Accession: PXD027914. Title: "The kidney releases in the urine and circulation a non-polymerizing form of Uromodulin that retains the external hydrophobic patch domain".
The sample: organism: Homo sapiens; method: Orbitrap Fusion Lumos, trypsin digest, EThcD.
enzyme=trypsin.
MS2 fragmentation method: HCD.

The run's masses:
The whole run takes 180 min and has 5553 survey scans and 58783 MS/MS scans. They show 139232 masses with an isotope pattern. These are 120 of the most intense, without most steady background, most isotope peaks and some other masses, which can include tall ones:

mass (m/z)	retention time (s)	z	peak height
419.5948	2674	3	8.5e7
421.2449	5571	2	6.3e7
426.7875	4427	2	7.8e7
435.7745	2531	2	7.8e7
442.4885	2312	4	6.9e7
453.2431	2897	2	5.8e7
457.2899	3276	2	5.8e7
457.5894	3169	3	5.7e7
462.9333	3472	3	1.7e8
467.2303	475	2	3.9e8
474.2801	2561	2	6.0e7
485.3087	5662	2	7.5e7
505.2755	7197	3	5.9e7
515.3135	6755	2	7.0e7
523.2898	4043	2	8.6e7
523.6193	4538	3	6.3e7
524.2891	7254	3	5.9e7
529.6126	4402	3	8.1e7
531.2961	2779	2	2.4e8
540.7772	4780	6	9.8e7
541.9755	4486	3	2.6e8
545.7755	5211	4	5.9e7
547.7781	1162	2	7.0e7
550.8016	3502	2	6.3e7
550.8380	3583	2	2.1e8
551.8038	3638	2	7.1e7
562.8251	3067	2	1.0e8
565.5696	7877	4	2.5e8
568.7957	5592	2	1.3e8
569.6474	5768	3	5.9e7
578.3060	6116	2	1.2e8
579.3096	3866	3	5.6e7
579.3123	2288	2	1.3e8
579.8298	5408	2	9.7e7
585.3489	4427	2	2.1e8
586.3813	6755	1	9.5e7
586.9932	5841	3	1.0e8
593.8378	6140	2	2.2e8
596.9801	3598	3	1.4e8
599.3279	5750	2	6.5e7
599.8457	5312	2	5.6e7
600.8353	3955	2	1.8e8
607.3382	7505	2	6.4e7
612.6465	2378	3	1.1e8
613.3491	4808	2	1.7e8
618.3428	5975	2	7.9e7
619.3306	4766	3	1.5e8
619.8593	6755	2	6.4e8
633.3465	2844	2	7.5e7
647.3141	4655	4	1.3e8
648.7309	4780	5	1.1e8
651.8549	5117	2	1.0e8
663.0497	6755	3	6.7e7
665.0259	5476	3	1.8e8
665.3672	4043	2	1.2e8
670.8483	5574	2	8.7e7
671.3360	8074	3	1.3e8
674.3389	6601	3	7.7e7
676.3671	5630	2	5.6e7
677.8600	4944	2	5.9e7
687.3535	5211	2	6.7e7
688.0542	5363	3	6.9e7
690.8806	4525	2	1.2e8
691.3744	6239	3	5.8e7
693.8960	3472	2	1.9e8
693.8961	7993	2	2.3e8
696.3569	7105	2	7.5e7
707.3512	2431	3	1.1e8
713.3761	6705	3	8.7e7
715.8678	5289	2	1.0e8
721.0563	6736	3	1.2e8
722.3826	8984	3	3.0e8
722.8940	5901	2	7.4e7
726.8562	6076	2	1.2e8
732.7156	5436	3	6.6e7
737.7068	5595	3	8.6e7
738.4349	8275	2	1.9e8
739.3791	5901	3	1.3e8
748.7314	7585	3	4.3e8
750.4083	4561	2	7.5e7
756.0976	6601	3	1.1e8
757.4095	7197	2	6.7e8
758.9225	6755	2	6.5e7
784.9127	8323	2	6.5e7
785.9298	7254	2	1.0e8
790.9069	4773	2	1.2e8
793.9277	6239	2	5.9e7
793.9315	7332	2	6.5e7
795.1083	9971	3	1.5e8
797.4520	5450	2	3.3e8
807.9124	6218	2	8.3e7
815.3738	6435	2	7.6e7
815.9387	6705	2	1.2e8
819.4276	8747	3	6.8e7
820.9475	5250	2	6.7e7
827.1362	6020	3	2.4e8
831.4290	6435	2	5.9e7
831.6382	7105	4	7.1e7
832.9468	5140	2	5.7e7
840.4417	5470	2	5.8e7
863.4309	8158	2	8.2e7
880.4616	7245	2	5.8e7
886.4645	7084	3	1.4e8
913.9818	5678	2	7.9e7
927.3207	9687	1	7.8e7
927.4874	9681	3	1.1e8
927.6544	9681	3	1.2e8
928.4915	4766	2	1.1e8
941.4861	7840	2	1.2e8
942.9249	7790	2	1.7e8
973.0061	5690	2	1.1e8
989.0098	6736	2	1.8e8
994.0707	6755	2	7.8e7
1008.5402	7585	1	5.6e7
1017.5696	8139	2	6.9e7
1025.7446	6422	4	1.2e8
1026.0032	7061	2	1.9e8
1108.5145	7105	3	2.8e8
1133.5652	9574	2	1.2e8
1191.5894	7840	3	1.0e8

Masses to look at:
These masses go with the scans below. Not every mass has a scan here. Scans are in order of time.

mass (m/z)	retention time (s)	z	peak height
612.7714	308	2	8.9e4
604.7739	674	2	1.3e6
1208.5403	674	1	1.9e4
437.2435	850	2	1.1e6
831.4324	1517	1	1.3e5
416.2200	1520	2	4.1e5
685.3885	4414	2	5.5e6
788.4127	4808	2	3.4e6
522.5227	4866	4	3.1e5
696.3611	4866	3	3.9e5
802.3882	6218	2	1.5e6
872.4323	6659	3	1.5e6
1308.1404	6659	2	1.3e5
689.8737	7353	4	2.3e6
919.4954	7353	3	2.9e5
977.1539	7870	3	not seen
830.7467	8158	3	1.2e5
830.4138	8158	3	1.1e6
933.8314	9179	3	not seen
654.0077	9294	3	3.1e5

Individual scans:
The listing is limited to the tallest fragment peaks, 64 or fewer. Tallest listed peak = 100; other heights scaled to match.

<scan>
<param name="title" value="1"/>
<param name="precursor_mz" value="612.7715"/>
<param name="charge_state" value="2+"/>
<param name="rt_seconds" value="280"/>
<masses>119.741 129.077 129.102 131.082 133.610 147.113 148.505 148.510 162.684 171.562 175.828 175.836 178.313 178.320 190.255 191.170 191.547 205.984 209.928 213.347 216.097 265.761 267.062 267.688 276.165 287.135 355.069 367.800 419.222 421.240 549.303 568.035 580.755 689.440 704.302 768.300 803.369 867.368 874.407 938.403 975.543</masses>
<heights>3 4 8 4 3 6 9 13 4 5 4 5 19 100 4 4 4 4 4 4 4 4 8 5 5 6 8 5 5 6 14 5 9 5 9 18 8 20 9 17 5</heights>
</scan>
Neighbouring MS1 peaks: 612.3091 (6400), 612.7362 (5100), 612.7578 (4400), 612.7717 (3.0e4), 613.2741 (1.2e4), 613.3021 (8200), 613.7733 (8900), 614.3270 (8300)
Interpretation: ASQAVM[+15.9949]QC[+57.0215]GEK
ID confidence: highly likely
Fragment annotation:
- y1, 147.11
- y6, 768.30
- y7, 867.37
- y8, 938.40
- b3, 287.14
- y1-H2O, 129.10
- y6-CH4SO, 704.30
- y7-CH4SO, 803.37
- y8-CH4SO, 874.41
- a2, 131.08

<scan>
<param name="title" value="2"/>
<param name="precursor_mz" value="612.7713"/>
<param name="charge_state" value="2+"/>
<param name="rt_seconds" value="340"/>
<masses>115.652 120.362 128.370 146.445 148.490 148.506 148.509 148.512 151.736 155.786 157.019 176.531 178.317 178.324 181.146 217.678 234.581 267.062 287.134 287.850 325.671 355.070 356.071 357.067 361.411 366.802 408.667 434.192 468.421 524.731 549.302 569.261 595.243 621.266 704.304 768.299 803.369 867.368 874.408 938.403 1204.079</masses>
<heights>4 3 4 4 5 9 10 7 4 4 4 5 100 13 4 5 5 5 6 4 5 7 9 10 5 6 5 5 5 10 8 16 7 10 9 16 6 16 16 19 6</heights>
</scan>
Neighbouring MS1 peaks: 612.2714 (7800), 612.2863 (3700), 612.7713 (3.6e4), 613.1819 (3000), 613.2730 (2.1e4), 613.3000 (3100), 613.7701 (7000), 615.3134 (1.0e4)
The same precursor as scan 1. The peaks in common include that scan's b3, y6, y7 and y8.
Interpretation: ASQAVM[+15.9949]QC[+57.0215]GEK
ID confidence: highly likely
Fragment annotation:
- y5, 621.27
- y6, 768.30
- y7, 867.37
- y7^2+, 434.19
- y8, 938.40
- b3, 287.13
- y6-CH4SO, 704.30
- y7-CH4SO, 803.37
- y8-CH4SO, 874.41
- y9-H2O^2+, 524.73

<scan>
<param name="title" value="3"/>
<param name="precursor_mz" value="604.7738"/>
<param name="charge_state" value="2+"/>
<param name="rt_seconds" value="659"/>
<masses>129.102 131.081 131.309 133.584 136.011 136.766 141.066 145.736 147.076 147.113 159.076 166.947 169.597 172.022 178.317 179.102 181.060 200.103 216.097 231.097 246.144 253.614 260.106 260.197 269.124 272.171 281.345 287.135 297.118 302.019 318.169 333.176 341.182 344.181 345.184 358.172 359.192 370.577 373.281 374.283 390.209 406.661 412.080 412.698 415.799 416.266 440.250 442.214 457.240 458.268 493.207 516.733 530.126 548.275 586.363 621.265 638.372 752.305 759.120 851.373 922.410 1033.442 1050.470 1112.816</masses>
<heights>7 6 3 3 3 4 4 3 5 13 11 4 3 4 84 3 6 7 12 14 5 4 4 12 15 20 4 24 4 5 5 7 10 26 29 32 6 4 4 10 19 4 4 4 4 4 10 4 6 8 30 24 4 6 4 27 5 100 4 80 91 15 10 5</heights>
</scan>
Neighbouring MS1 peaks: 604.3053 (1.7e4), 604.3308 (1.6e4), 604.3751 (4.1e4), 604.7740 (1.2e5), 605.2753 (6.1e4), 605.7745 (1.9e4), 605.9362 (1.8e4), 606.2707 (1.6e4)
Compared with scan 2, this peptide measures about 15.99 Da lighter. Shared peaks include scan 2's b3 and y5. Moved by the same mass: that scan's y6 to 752.31, y7 to 851.37, y8 to 922.41.
Interpretation: ASQAVMQC[+57.0215]GEK
ID confidence: almost certain
Fragment annotation:
- y1, 147.11
- y3, 333.18
- y4, 493.21
- y5, 621.27
- y6, 752.31
- y7, 851.37
- y8, 922.41
- y9, 1050.47
- b2, 159.08
- b3, 287.14
- b4, 358.17
- b5, 457.24
- y1-H2O, 129.10
- y9-NH3, 1033.44
- y9-H2O^2+, 516.73
- b2-H2O, 141.07
- b3-H2O, 269.12
- a2, 131.08
- int. QA, 200.10
- int. SQ, 216.10
- int. MQ, 260.11

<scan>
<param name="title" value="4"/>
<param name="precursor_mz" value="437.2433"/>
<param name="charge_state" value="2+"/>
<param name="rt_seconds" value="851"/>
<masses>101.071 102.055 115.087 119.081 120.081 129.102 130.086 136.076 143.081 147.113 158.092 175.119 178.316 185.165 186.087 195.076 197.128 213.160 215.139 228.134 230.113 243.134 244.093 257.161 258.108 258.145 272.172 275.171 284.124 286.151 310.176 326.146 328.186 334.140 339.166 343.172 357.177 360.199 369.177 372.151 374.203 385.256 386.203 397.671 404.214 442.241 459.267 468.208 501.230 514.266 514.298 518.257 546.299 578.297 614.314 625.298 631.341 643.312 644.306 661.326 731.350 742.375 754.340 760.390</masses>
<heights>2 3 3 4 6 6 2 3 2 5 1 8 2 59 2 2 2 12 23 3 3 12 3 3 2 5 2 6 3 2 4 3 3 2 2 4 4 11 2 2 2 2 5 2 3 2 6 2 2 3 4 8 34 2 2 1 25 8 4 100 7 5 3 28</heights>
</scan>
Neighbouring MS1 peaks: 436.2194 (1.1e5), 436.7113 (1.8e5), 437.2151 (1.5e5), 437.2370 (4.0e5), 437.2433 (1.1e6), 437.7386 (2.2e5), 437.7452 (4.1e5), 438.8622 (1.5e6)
Interpretation: LVDSVGQR
ID confidence: almost certain
Fragment annotation:
- y1, 175.12
- y3, 360.20
- y4, 459.27
- y5, 546.30
- y6, 661.33
- y7, 760.39
- b2, 213.16
- b3, 328.19
- y1-NH3, 158.09
- y2-NH3, 286.15
- y3-NH3, 343.17
- y4-NH3, 442.24
- y6-H2O, 643.31
- y6-NH3, 644.31
- b3-H2O, 310.18
- a2, 185.17
- int. GQ, 186.09
- Q immonium, 101.07

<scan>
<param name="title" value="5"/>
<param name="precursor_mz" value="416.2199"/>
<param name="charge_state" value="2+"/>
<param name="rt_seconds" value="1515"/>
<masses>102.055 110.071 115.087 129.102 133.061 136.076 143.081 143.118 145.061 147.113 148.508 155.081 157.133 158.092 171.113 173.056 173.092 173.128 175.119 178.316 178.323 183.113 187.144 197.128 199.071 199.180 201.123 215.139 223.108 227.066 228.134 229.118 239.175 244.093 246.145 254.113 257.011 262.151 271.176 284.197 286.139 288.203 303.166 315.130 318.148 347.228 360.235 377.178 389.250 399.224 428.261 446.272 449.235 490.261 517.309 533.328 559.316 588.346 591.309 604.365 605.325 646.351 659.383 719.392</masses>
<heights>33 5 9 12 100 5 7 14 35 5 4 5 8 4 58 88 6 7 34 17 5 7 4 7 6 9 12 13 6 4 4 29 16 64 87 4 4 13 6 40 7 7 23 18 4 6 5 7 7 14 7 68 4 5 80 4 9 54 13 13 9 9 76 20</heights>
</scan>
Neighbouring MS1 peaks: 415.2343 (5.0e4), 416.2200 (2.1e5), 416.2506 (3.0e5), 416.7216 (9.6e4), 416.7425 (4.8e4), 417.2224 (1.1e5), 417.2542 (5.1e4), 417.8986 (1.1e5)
Interpretation: [+43.0058]-EAAAGTIR
ID confidence: highly likely
Fragment annotation:
- y1, 175.12
- y2, 288.20
- y3, 389.25
- y4, 446.27
- y5, 517.31
- y6, 588.35
- y7, 659.38
- b1, 173.06
- b2, 244.09
- b3, 315.13
- y1-NH3, 158.09
- y2-NH3, 271.18
- y4-H2O, 428.26
- a1, 145.06
- int. AA-CO, 115.09
- int. AA, 143.08
- int. TI-CO, 187.14
- int. TI-H2O, 197.13
- int. TI, 215.14
- E immonium, 102.06

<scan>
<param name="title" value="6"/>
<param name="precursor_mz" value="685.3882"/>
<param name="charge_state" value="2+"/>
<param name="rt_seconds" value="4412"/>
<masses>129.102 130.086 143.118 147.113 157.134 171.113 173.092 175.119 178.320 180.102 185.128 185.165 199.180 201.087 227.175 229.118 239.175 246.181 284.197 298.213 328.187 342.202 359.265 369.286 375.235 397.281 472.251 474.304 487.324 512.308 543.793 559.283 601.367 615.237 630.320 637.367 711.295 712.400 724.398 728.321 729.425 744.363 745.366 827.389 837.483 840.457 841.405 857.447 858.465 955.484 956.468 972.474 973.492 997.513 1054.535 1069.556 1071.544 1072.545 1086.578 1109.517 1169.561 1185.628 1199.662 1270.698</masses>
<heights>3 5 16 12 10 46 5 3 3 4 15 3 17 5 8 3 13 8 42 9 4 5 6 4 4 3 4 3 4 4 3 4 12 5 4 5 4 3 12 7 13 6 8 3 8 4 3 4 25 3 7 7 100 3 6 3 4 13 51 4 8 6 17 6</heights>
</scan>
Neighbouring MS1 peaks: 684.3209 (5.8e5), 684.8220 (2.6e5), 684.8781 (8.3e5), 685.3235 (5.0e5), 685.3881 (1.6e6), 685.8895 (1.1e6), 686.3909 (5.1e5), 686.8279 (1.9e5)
Interpretation: VALLDEQNQLVK
ID confidence: almost certain
Fragment annotation:
- y1, 147.11
- y2, 246.18
- y3, 359.27
- y4, 487.32
- y5, 601.37
- y6, 729.43
- y7, 858.47
- y8, 973.49
- y9, 1086.58
- y9^2+, 543.79
- y10, 1199.66
- y11, 1270.70
- b2, 171.11
- b3, 284.20
- b4, 397.28
- b5, 512.31
- y1-H2O, 129.10
- y1-NH3, 130.09
- y6-NH3, 712.40
- y7-H2O, 840.46
- y8-H2O, 955.48
- y8-NH3, 956.47
- y9-NH3, 1069.56
- a2, 143.12
- a4, 369.29
- int. AL-CO, 157.13
- int. AL, 185.13
- int. LL-CO, 199.18
- int. LL, 227.18
- int. LD, 229.12
- int. ALL, 298.21
- int. LLD, 342.20

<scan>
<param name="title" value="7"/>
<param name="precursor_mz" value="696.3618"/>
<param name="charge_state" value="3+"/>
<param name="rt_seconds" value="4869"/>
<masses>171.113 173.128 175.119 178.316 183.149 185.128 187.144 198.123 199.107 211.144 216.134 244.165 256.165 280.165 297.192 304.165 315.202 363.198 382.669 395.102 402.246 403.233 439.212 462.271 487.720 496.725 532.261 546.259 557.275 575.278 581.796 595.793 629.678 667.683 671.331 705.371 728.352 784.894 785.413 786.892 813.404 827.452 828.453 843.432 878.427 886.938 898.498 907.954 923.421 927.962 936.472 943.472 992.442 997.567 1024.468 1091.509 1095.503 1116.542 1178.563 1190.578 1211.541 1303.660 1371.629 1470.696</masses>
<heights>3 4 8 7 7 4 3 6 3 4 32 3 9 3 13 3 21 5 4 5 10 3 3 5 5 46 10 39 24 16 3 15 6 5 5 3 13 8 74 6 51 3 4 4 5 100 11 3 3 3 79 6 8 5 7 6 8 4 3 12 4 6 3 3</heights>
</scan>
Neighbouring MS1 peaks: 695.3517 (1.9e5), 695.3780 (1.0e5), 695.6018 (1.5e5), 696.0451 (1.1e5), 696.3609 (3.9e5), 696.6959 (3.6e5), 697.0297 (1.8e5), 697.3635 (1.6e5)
Interpretation: SKVFGLNLDYNYRDVQR
ID confidence: almost certain
Fragment annotation:
- y1, 175.12
- y3, 402.25
- y8^2+, 557.28
- y10^2+, 671.33
- y11^2+, 728.35
- y12^2+, 784.89
- y13^2+, 813.40
- y14^2+, 886.94
- y15^2+, 936.47
- b2, 216.13
- b3, 315.20
- b4, 462.27
- y9-NH3, 1211.54
- y14-NH3^2+, 878.43
- y15-NH3^2+, 927.96
- b2-H2O, 198.12
- b2-NH3, 199.11
- b3-H2O, 297.19
- int. GL, 171.11
- int. VFG, 304.17
Further peaks fit a co-eluting peptide: ERPEHDIDVVIPIPDTSR/3 at m/z 696.70, with y3 363.20, y5 575.28, y7 785.41, y8 898.50, b8 992.44, y9 997.57, b9 1091.51, b10 1190.58, b11 1303.66

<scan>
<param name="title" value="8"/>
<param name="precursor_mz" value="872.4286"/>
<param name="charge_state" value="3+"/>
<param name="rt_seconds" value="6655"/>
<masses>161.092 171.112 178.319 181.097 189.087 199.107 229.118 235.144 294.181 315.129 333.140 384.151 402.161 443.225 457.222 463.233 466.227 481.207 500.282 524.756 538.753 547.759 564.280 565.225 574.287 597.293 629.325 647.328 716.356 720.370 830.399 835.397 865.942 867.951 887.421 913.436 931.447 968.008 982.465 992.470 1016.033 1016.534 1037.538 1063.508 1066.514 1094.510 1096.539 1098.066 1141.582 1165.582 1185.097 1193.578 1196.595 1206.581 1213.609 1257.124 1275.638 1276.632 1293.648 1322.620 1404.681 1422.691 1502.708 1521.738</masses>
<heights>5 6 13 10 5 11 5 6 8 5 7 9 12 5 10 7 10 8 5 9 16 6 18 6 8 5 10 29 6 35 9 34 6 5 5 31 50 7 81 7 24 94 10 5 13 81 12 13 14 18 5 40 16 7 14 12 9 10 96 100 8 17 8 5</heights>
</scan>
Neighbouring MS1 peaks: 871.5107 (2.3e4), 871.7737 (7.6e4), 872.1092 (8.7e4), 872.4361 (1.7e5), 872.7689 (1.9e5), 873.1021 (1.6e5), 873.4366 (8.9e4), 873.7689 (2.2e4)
Interpretation: RTLEESGGTYVEPTIFDGVTNAMK
ID confidence: almost certain
Fragment annotation:
- y4, 463.23
- y5, 564.28
- y7, 720.37
- y8, 835.40
- y9, 982.47
- y11, 1196.60
- y12, 1293.65
- y12^2+, 647.33
- y13, 1422.69
- b4, 500.28
- b5, 629.33
- b6, 716.36
- b8, 830.40
- b9, 931.45
- b9^2+, 466.23
- b10, 1094.51
- b10^2+, 547.76
- b11, 1193.58
- b11^2+, 597.29
- b12, 1322.62
- y12-H2O, 1275.64
- y12-NH3, 1276.63
- y13-H2O, 1404.68
- b9-H2O, 913.44
- b9-H2O^2+, 457.22
- b10-H2O^2+, 538.75
- b14-H2O, 1502.71
- a10, 1066.51
- a11, 1165.58
- int. PT-CO, 171.11
- int. PT-H2O, 181.10
- int. PT, 199.11
- int. VE, 229.12
- int. PTIFD, 574.29

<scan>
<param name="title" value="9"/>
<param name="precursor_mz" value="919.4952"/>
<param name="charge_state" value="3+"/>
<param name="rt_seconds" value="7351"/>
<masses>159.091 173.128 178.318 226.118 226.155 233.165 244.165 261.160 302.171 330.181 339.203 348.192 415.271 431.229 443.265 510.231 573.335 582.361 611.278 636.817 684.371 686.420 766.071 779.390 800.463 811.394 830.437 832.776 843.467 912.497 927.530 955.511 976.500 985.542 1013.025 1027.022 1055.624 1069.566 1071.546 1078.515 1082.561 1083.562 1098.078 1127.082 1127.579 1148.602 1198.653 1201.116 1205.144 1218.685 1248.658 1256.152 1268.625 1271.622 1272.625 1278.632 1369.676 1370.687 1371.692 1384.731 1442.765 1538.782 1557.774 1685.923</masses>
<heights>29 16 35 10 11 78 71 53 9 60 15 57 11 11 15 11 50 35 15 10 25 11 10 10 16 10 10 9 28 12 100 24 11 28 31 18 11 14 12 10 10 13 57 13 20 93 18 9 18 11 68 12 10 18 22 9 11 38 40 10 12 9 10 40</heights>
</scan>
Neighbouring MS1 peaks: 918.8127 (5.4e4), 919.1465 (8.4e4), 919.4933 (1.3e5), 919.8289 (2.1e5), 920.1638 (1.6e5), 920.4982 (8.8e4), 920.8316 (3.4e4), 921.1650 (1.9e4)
Interpretation: LFSITGLDSHPELQYKPFTPQIPK
ID confidence: almost certain
Fragment annotation:
- y2, 244.17
- y5, 582.36
- y8, 927.53
- y9, 1055.62
- y10, 1218.69
- y14, 1685.92
- y14^2+, 843.47
- y16^2+, 955.51
- y17^2+, 1013.03
- y18^2+, 1069.57
- y19^2+, 1098.08
- y20^2+, 1148.60
- y21^2+, 1205.14
- y22^2+, 1248.66
- y22^3+, 832.78
- b2, 261.16
- b3, 348.19
- b10, 1071.55
- b14, 1538.78
- y2-H2O, 226.16
- b3-H2O, 330.18
- b4-H2O, 443.27
- b20-H2O^2+, 1127.58
- a2, 233.17
- int. PQ, 226.12
- int. SIT, 302.17
- int. PQI, 339.20
- int. PFTPQI, 684.37
Further peaks fit a co-eluting peptide: LMGMQLRPSAGEVWVNGQNLPTLSR/3 at m/z 918.81, with y5 573.34, y6 686.42, y7 800.46, b7 830.44, y9 985.54, y11 1198.65, b12 1271.62, b13 1370.69, y12 1384.73

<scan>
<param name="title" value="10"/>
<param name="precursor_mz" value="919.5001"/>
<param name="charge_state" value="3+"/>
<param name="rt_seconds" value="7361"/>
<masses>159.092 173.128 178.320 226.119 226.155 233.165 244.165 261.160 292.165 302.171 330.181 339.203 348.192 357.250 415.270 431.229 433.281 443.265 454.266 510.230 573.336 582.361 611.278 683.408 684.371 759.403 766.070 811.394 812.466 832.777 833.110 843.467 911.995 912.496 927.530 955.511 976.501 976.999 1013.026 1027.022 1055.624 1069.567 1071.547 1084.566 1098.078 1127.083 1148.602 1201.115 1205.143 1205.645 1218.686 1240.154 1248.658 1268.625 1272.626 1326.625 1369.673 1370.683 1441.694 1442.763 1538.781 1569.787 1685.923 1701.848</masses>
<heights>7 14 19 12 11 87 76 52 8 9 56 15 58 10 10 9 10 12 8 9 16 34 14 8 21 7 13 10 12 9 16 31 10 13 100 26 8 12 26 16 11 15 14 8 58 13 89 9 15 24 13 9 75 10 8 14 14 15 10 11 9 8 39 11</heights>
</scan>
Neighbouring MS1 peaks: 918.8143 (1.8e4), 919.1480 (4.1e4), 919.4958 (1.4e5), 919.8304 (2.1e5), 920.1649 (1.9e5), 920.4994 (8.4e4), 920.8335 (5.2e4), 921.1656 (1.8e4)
Same precursor as scan 9 and at about the same time. The peaks in common include scan 9's y16^2+, y17^2+, y18^2+, y19^2+, y20^2+, y21^2+, y22^2+ and y22^3+.
Interpretation: LFSITGLDSHPELQYKPFTPQIPK
ID confidence: highly likely
Fragment annotation:
- y2, 244.17
- y3, 357.25
- y5, 582.36
- y6, 683.41
- y8, 927.53
- y9, 1055.62
- y10, 1218.69
- y14, 1685.92
- y14^2+, 843.47
- y15^2+, 912.00
- y16^2+, 955.51
- y17^2+, 1013.03
- y18^2+, 1069.57
- y19^2+, 1098.08
- y20^2+, 1148.60
- y21^2+, 1205.14
- y22^2+, 1248.66
- y22^3+, 832.78
- b2, 261.16
- b3, 348.19
- b10, 1071.55
- b14, 1538.78
- b15, 1701.85
- y2-H2O, 226.16
- y7-H2O, 812.47
- y22-NH3^2+, 1240.15
- b3-H2O, 330.18
- b4-H2O, 443.27
- a2, 233.17
- int. PQ, 226.12
- int. YK, 292.17
- int. SIT, 302.17
- int. PQI, 339.20
- int. PFTPQI, 684.37
- int. PELQYK, 759.40
- y22^3+ iso1, 833.11
- y15^2+ iso1, 912.50
- y21^2+ iso1, 1205.65

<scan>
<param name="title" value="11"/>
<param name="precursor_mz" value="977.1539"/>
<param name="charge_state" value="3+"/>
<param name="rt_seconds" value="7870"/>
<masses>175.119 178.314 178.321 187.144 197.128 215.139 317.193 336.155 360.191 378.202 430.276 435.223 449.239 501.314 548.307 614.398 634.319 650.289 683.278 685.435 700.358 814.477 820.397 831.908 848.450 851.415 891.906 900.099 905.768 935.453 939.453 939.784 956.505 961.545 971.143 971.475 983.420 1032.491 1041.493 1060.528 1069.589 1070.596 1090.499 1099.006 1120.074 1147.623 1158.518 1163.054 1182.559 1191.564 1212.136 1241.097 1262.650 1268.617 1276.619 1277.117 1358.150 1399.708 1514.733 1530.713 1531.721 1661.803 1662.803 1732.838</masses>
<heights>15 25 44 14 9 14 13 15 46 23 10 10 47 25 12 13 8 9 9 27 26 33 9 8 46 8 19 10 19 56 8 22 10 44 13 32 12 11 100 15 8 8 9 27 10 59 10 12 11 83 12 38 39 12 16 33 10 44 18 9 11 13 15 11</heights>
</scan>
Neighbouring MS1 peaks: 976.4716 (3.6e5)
Interpretation: LTYAVGKDPDHAFDHDWFEAIALAAR
ID confidence: highly likely
Fragment annotation:
- y1, 175.12
- y3, 317.19
- y4, 430.28
- y5, 501.31
- y6, 614.40
- y7, 685.44
- y8, 814.48
- y9, 961.55
- y10, 1147.62
- y11, 1262.65
- y12, 1399.71
- y12^2+, 700.36
- y13, 1514.73
- y14, 1661.80
- y15, 1732.84
- y16^2+, 935.45
- y18^2+, 1041.49
- y19^2+, 1099.01
- y20^2+, 1163.05
- y21^2+, 1191.56
- y22^2+, 1241.10
- y23^2+, 1276.62
- y23^3+, 851.42
- y24^2+, 1358.15
- y24^3+, 905.77
- y25^3+, 939.45
- b2, 215.14
- b3, 378.20
- b4, 449.24
- b5, 548.31
- b8, 848.45
- b10, 1060.53
- b12, 1268.62
- b14, 1530.71
- b16^2+, 891.91
- b20^2+, 1158.52
- y18-H2O^2+, 1032.49
- y19-NH3^2+, 1090.50
- y21-H2O^2+, 1182.56
- b2-H2O, 197.13
- b3-H2O, 360.19
- a2, 187.14
- prec-H2O^3+, 971.14
- prec-NH3^3+, 971.48
- int. TYA, 336.16
- int. TYAV, 435.22
- int. PDHAFD, 683.28
- y25^3+ iso1, 939.78
- y23^2+ iso1, 1277.12
- b14 iso1, 1531.72
- y14 iso1, 1662.80

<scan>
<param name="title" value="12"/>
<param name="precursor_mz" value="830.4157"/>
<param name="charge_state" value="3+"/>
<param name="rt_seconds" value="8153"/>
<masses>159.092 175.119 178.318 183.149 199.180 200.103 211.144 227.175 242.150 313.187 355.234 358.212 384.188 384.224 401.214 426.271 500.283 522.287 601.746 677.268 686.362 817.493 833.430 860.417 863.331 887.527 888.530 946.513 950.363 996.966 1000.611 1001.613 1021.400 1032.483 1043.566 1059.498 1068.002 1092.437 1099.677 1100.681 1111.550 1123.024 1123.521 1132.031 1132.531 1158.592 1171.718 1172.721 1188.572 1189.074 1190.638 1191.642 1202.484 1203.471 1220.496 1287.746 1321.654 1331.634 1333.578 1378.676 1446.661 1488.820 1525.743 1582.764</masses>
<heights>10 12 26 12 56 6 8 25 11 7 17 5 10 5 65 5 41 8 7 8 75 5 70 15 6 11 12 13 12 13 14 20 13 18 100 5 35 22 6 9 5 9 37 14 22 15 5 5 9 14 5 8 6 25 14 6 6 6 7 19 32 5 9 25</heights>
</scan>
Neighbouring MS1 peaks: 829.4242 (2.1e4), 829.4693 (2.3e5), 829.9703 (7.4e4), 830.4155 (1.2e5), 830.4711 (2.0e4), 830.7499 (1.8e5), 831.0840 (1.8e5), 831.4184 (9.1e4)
Interpretation: ILQAASGEHGFGYDPLFWVPER
ID confidence: almost certain
Fragment annotation:
- y1, 175.12
- y3, 401.21
- y4, 500.28
- y5, 686.36
- y6, 833.43
- y7, 946.51
- y8, 1043.57
- y8^2+, 522.29
- y9, 1158.59
- y10, 1321.65
- y11, 1378.68
- y12, 1525.74
- y13, 1582.76
- y14^2+, 860.42
- y17^2+, 996.97
- y18^2+, 1032.48
- y19^2+, 1068.00
- y20^2+, 1132.03
- y21^2+, 1188.57
- b2, 227.18
- b3, 355.23
- b4, 426.27
- b11, 1111.55
- b13, 1331.63
- b14, 1446.66
- y3-NH3, 384.19
- y20-H2O^2+, 1123.02
- y20-NH3^2+, 1123.52
- a2, 199.18
- int. PL-CO, 183.15
- int. QA, 200.10
- int. PL, 211.14
- int. LQ, 242.15
- int. LQA, 313.19
- int. PLF, 358.21
- int. LQAA, 384.22
- W immonium, 159.09
- y20^2+ iso1, 1132.53
- y21^2+ iso1, 1189.07

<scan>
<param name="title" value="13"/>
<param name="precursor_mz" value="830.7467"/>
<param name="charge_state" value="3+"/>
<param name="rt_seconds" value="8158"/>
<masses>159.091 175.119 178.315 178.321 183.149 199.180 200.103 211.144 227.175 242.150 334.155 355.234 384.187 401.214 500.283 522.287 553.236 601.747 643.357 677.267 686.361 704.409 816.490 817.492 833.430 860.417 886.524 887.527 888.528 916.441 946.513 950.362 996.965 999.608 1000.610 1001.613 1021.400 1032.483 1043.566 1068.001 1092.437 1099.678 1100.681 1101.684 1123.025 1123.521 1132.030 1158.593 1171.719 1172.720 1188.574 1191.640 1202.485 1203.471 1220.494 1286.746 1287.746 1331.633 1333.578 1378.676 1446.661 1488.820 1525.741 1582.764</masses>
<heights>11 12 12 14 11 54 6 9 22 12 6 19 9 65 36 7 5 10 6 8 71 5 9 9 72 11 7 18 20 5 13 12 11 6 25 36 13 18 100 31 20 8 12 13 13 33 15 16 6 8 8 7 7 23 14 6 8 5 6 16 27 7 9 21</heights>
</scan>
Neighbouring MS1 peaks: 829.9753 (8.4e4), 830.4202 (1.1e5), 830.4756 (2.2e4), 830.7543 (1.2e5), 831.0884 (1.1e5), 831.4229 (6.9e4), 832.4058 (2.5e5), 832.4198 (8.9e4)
Interpretation: ILQAASGEHGFGYDPLFWVPER via the M+1 peak
ID confidence: almost certain
Fragment annotation:
- y1, 175.12
- y3, 401.21
- y4, 500.28
- y5, 686.36
- y6, 833.43
- y7, 946.51
- y8, 1043.57
- y8^2+, 522.29
- y9, 1158.59
- y11, 1378.68
- y12, 1525.74
- y13, 1582.76
- y14^2+, 860.42
- y17^2+, 996.97
- y18^2+, 1032.48
- y19^2+, 1068.00
- y20^2+, 1132.03
- y21^2+, 1188.57
- b2, 227.18
- b3, 355.23
- b13, 1331.63
- b14, 1446.66
- y3-NH3, 384.19
- y20-H2O^2+, 1123.03
- y20-NH3^2+, 1123.52
- a2, 199.18
- int. PL-CO, 183.15
- int. QA, 200.10
- int. PL, 211.14
- int. LQ, 242.15
- int. FW, 334.16
- int. PLFWV, 643.36
- W immonium, 159.09

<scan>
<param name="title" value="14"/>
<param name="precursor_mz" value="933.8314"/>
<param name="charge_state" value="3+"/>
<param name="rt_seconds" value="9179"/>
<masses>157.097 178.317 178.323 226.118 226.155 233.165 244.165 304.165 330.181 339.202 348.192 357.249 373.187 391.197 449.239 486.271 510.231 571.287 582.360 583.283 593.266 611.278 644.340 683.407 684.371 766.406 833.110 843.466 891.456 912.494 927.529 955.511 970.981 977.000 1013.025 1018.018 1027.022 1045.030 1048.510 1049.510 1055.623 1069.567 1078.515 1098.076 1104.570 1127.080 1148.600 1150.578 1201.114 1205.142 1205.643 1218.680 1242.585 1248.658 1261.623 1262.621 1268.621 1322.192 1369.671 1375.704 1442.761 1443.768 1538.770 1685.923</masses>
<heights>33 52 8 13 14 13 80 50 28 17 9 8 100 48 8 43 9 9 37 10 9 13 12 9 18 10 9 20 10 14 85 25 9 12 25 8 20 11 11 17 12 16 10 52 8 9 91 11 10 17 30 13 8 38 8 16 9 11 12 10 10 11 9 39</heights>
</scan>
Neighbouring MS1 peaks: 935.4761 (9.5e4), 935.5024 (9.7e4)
Compared with scan 10, the neutral mass is about 42.99 Da heavier. Recurring here: that scan's y14^2+, y16^2+, y17^2+, y18^2+, y19^2+, y20^2+, y21^2+ and y22^2+.
Interpretation: [+43.0058]-LFSITGLDSHPELQYKPFTPQIPK
ID confidence: highly likely
Fragment annotation:
- y2, 244.17
- y3, 357.25
- y5, 582.36
- y6, 683.41
- y8, 927.53
- y9, 1055.62
- y10, 1218.68
- y14, 1685.92
- y14^2+, 843.47
- y16^2+, 955.51
- y17^2+, 1013.03
- y18^2+, 1069.57
- y19^2+, 1098.08
- y20^2+, 1148.60
- y21^2+, 1205.14
- y22^2+, 1248.66
- y23^2+, 1322.19
- b1, 157.10
- b2, 304.17
- b3, 391.20
- y2-H2O, 226.16
- b3-H2O, 373.19
- b4-H2O, 486.27
- b6-H2O, 644.34
- int. PQ, 226.12
- int. FSI-H2O, 330.18
- int. PQI, 339.20
- int. FSI, 348.19
- int. FSIT, 449.24
- int. PFTPQ, 571.29
- int. PFTPQI, 684.37
- y21^2+ iso1, 1205.64

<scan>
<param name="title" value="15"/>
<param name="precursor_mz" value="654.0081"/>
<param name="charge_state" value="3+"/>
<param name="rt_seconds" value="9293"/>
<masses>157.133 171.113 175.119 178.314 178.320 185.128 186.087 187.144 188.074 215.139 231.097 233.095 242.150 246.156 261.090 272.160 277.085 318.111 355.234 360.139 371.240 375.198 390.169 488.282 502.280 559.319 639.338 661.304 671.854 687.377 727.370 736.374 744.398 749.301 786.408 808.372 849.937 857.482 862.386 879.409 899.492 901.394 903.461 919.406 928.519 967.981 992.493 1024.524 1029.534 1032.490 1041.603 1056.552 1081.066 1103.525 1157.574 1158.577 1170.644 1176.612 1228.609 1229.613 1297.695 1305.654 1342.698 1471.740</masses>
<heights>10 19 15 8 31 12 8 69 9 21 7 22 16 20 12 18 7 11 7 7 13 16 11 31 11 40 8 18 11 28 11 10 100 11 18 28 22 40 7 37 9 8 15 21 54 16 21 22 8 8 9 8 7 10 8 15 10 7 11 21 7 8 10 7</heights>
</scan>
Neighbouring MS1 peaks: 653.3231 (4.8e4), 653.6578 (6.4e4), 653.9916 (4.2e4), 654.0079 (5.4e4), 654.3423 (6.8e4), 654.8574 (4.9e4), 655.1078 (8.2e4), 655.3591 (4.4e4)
Interpretation: GITEEIM[+15.9949]EIALGQALEAR
ID confidence: almost certain
Fragment annotation:
- y1, 175.12
- y2, 246.16
- y3, 375.20
- y4, 488.28
- y5, 559.32
- y6, 687.38
- y7, 744.40
- y8, 857.48
- y9, 928.52
- y10, 1041.60
- y11, 1170.64
- b2, 171.11
- b3, 272.16
- b8, 919.41
- b9, 1032.49
- b10, 1103.53
- y7-NH3, 727.37
- b8-H2O, 901.39
- int. IA-CO, 157.13
- int. IA, 185.13
- int. GQ, 186.09
- int. TE, 231.10
- int. ALG, 242.15
- int. M[+15.9949]E, 277.09
- int. IALG, 355.23
- int. TEE, 360.14
- int. EIM[+15.9949], 390.17
Further peaks fit a co-eluting peptide: TLGLALLEGLSDKEALLAFGEHYR/4 at m/z 654.86, with b2 215.14, y5 661.30, y6 808.37, y7 879.41, y8 992.49, y10 1176.61, y11 1305.65

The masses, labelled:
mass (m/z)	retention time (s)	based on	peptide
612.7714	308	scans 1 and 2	ASQAVM[+15.9949]QC[+57.0215]GEK
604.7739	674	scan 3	ASQAVMQC[+57.0215]GEK
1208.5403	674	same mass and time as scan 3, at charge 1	ASQAVMQC[+57.0215]GEK
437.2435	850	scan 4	LVDSVGQR
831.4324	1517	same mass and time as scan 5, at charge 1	[+43.0058]-EAAAGTIR
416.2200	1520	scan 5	[+43.0058]-EAAAGTIR
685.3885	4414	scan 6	VALLDEQNQLVK
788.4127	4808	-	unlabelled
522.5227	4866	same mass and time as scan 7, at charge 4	SKVFGLNLDYNYRDVQR
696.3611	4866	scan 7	SKVFGLNLDYNYRDVQR
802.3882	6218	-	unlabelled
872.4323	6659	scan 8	RTLEESGGTYVEPTIFDGVTNAMK
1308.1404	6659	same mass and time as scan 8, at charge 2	RTLEESGGTYVEPTIFDGVTNAMK
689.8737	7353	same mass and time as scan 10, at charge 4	LFSITGLDSHPELQYKPFTPQIPK
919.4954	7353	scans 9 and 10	LFSITGLDSHPELQYKPFTPQIPK
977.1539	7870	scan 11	LTYAVGKDPDHAFDHDWFEAIALAAR
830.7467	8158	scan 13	ILQAASGEHGFGYDPLFWVPER via the M+1 peak
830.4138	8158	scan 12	ILQAASGEHGFGYDPLFWVPER
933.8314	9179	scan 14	[+43.0058]-LFSITGLDSHPELQYKPFTPQIPK
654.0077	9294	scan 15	GITEEIM[+15.9949]EIALGQALEAR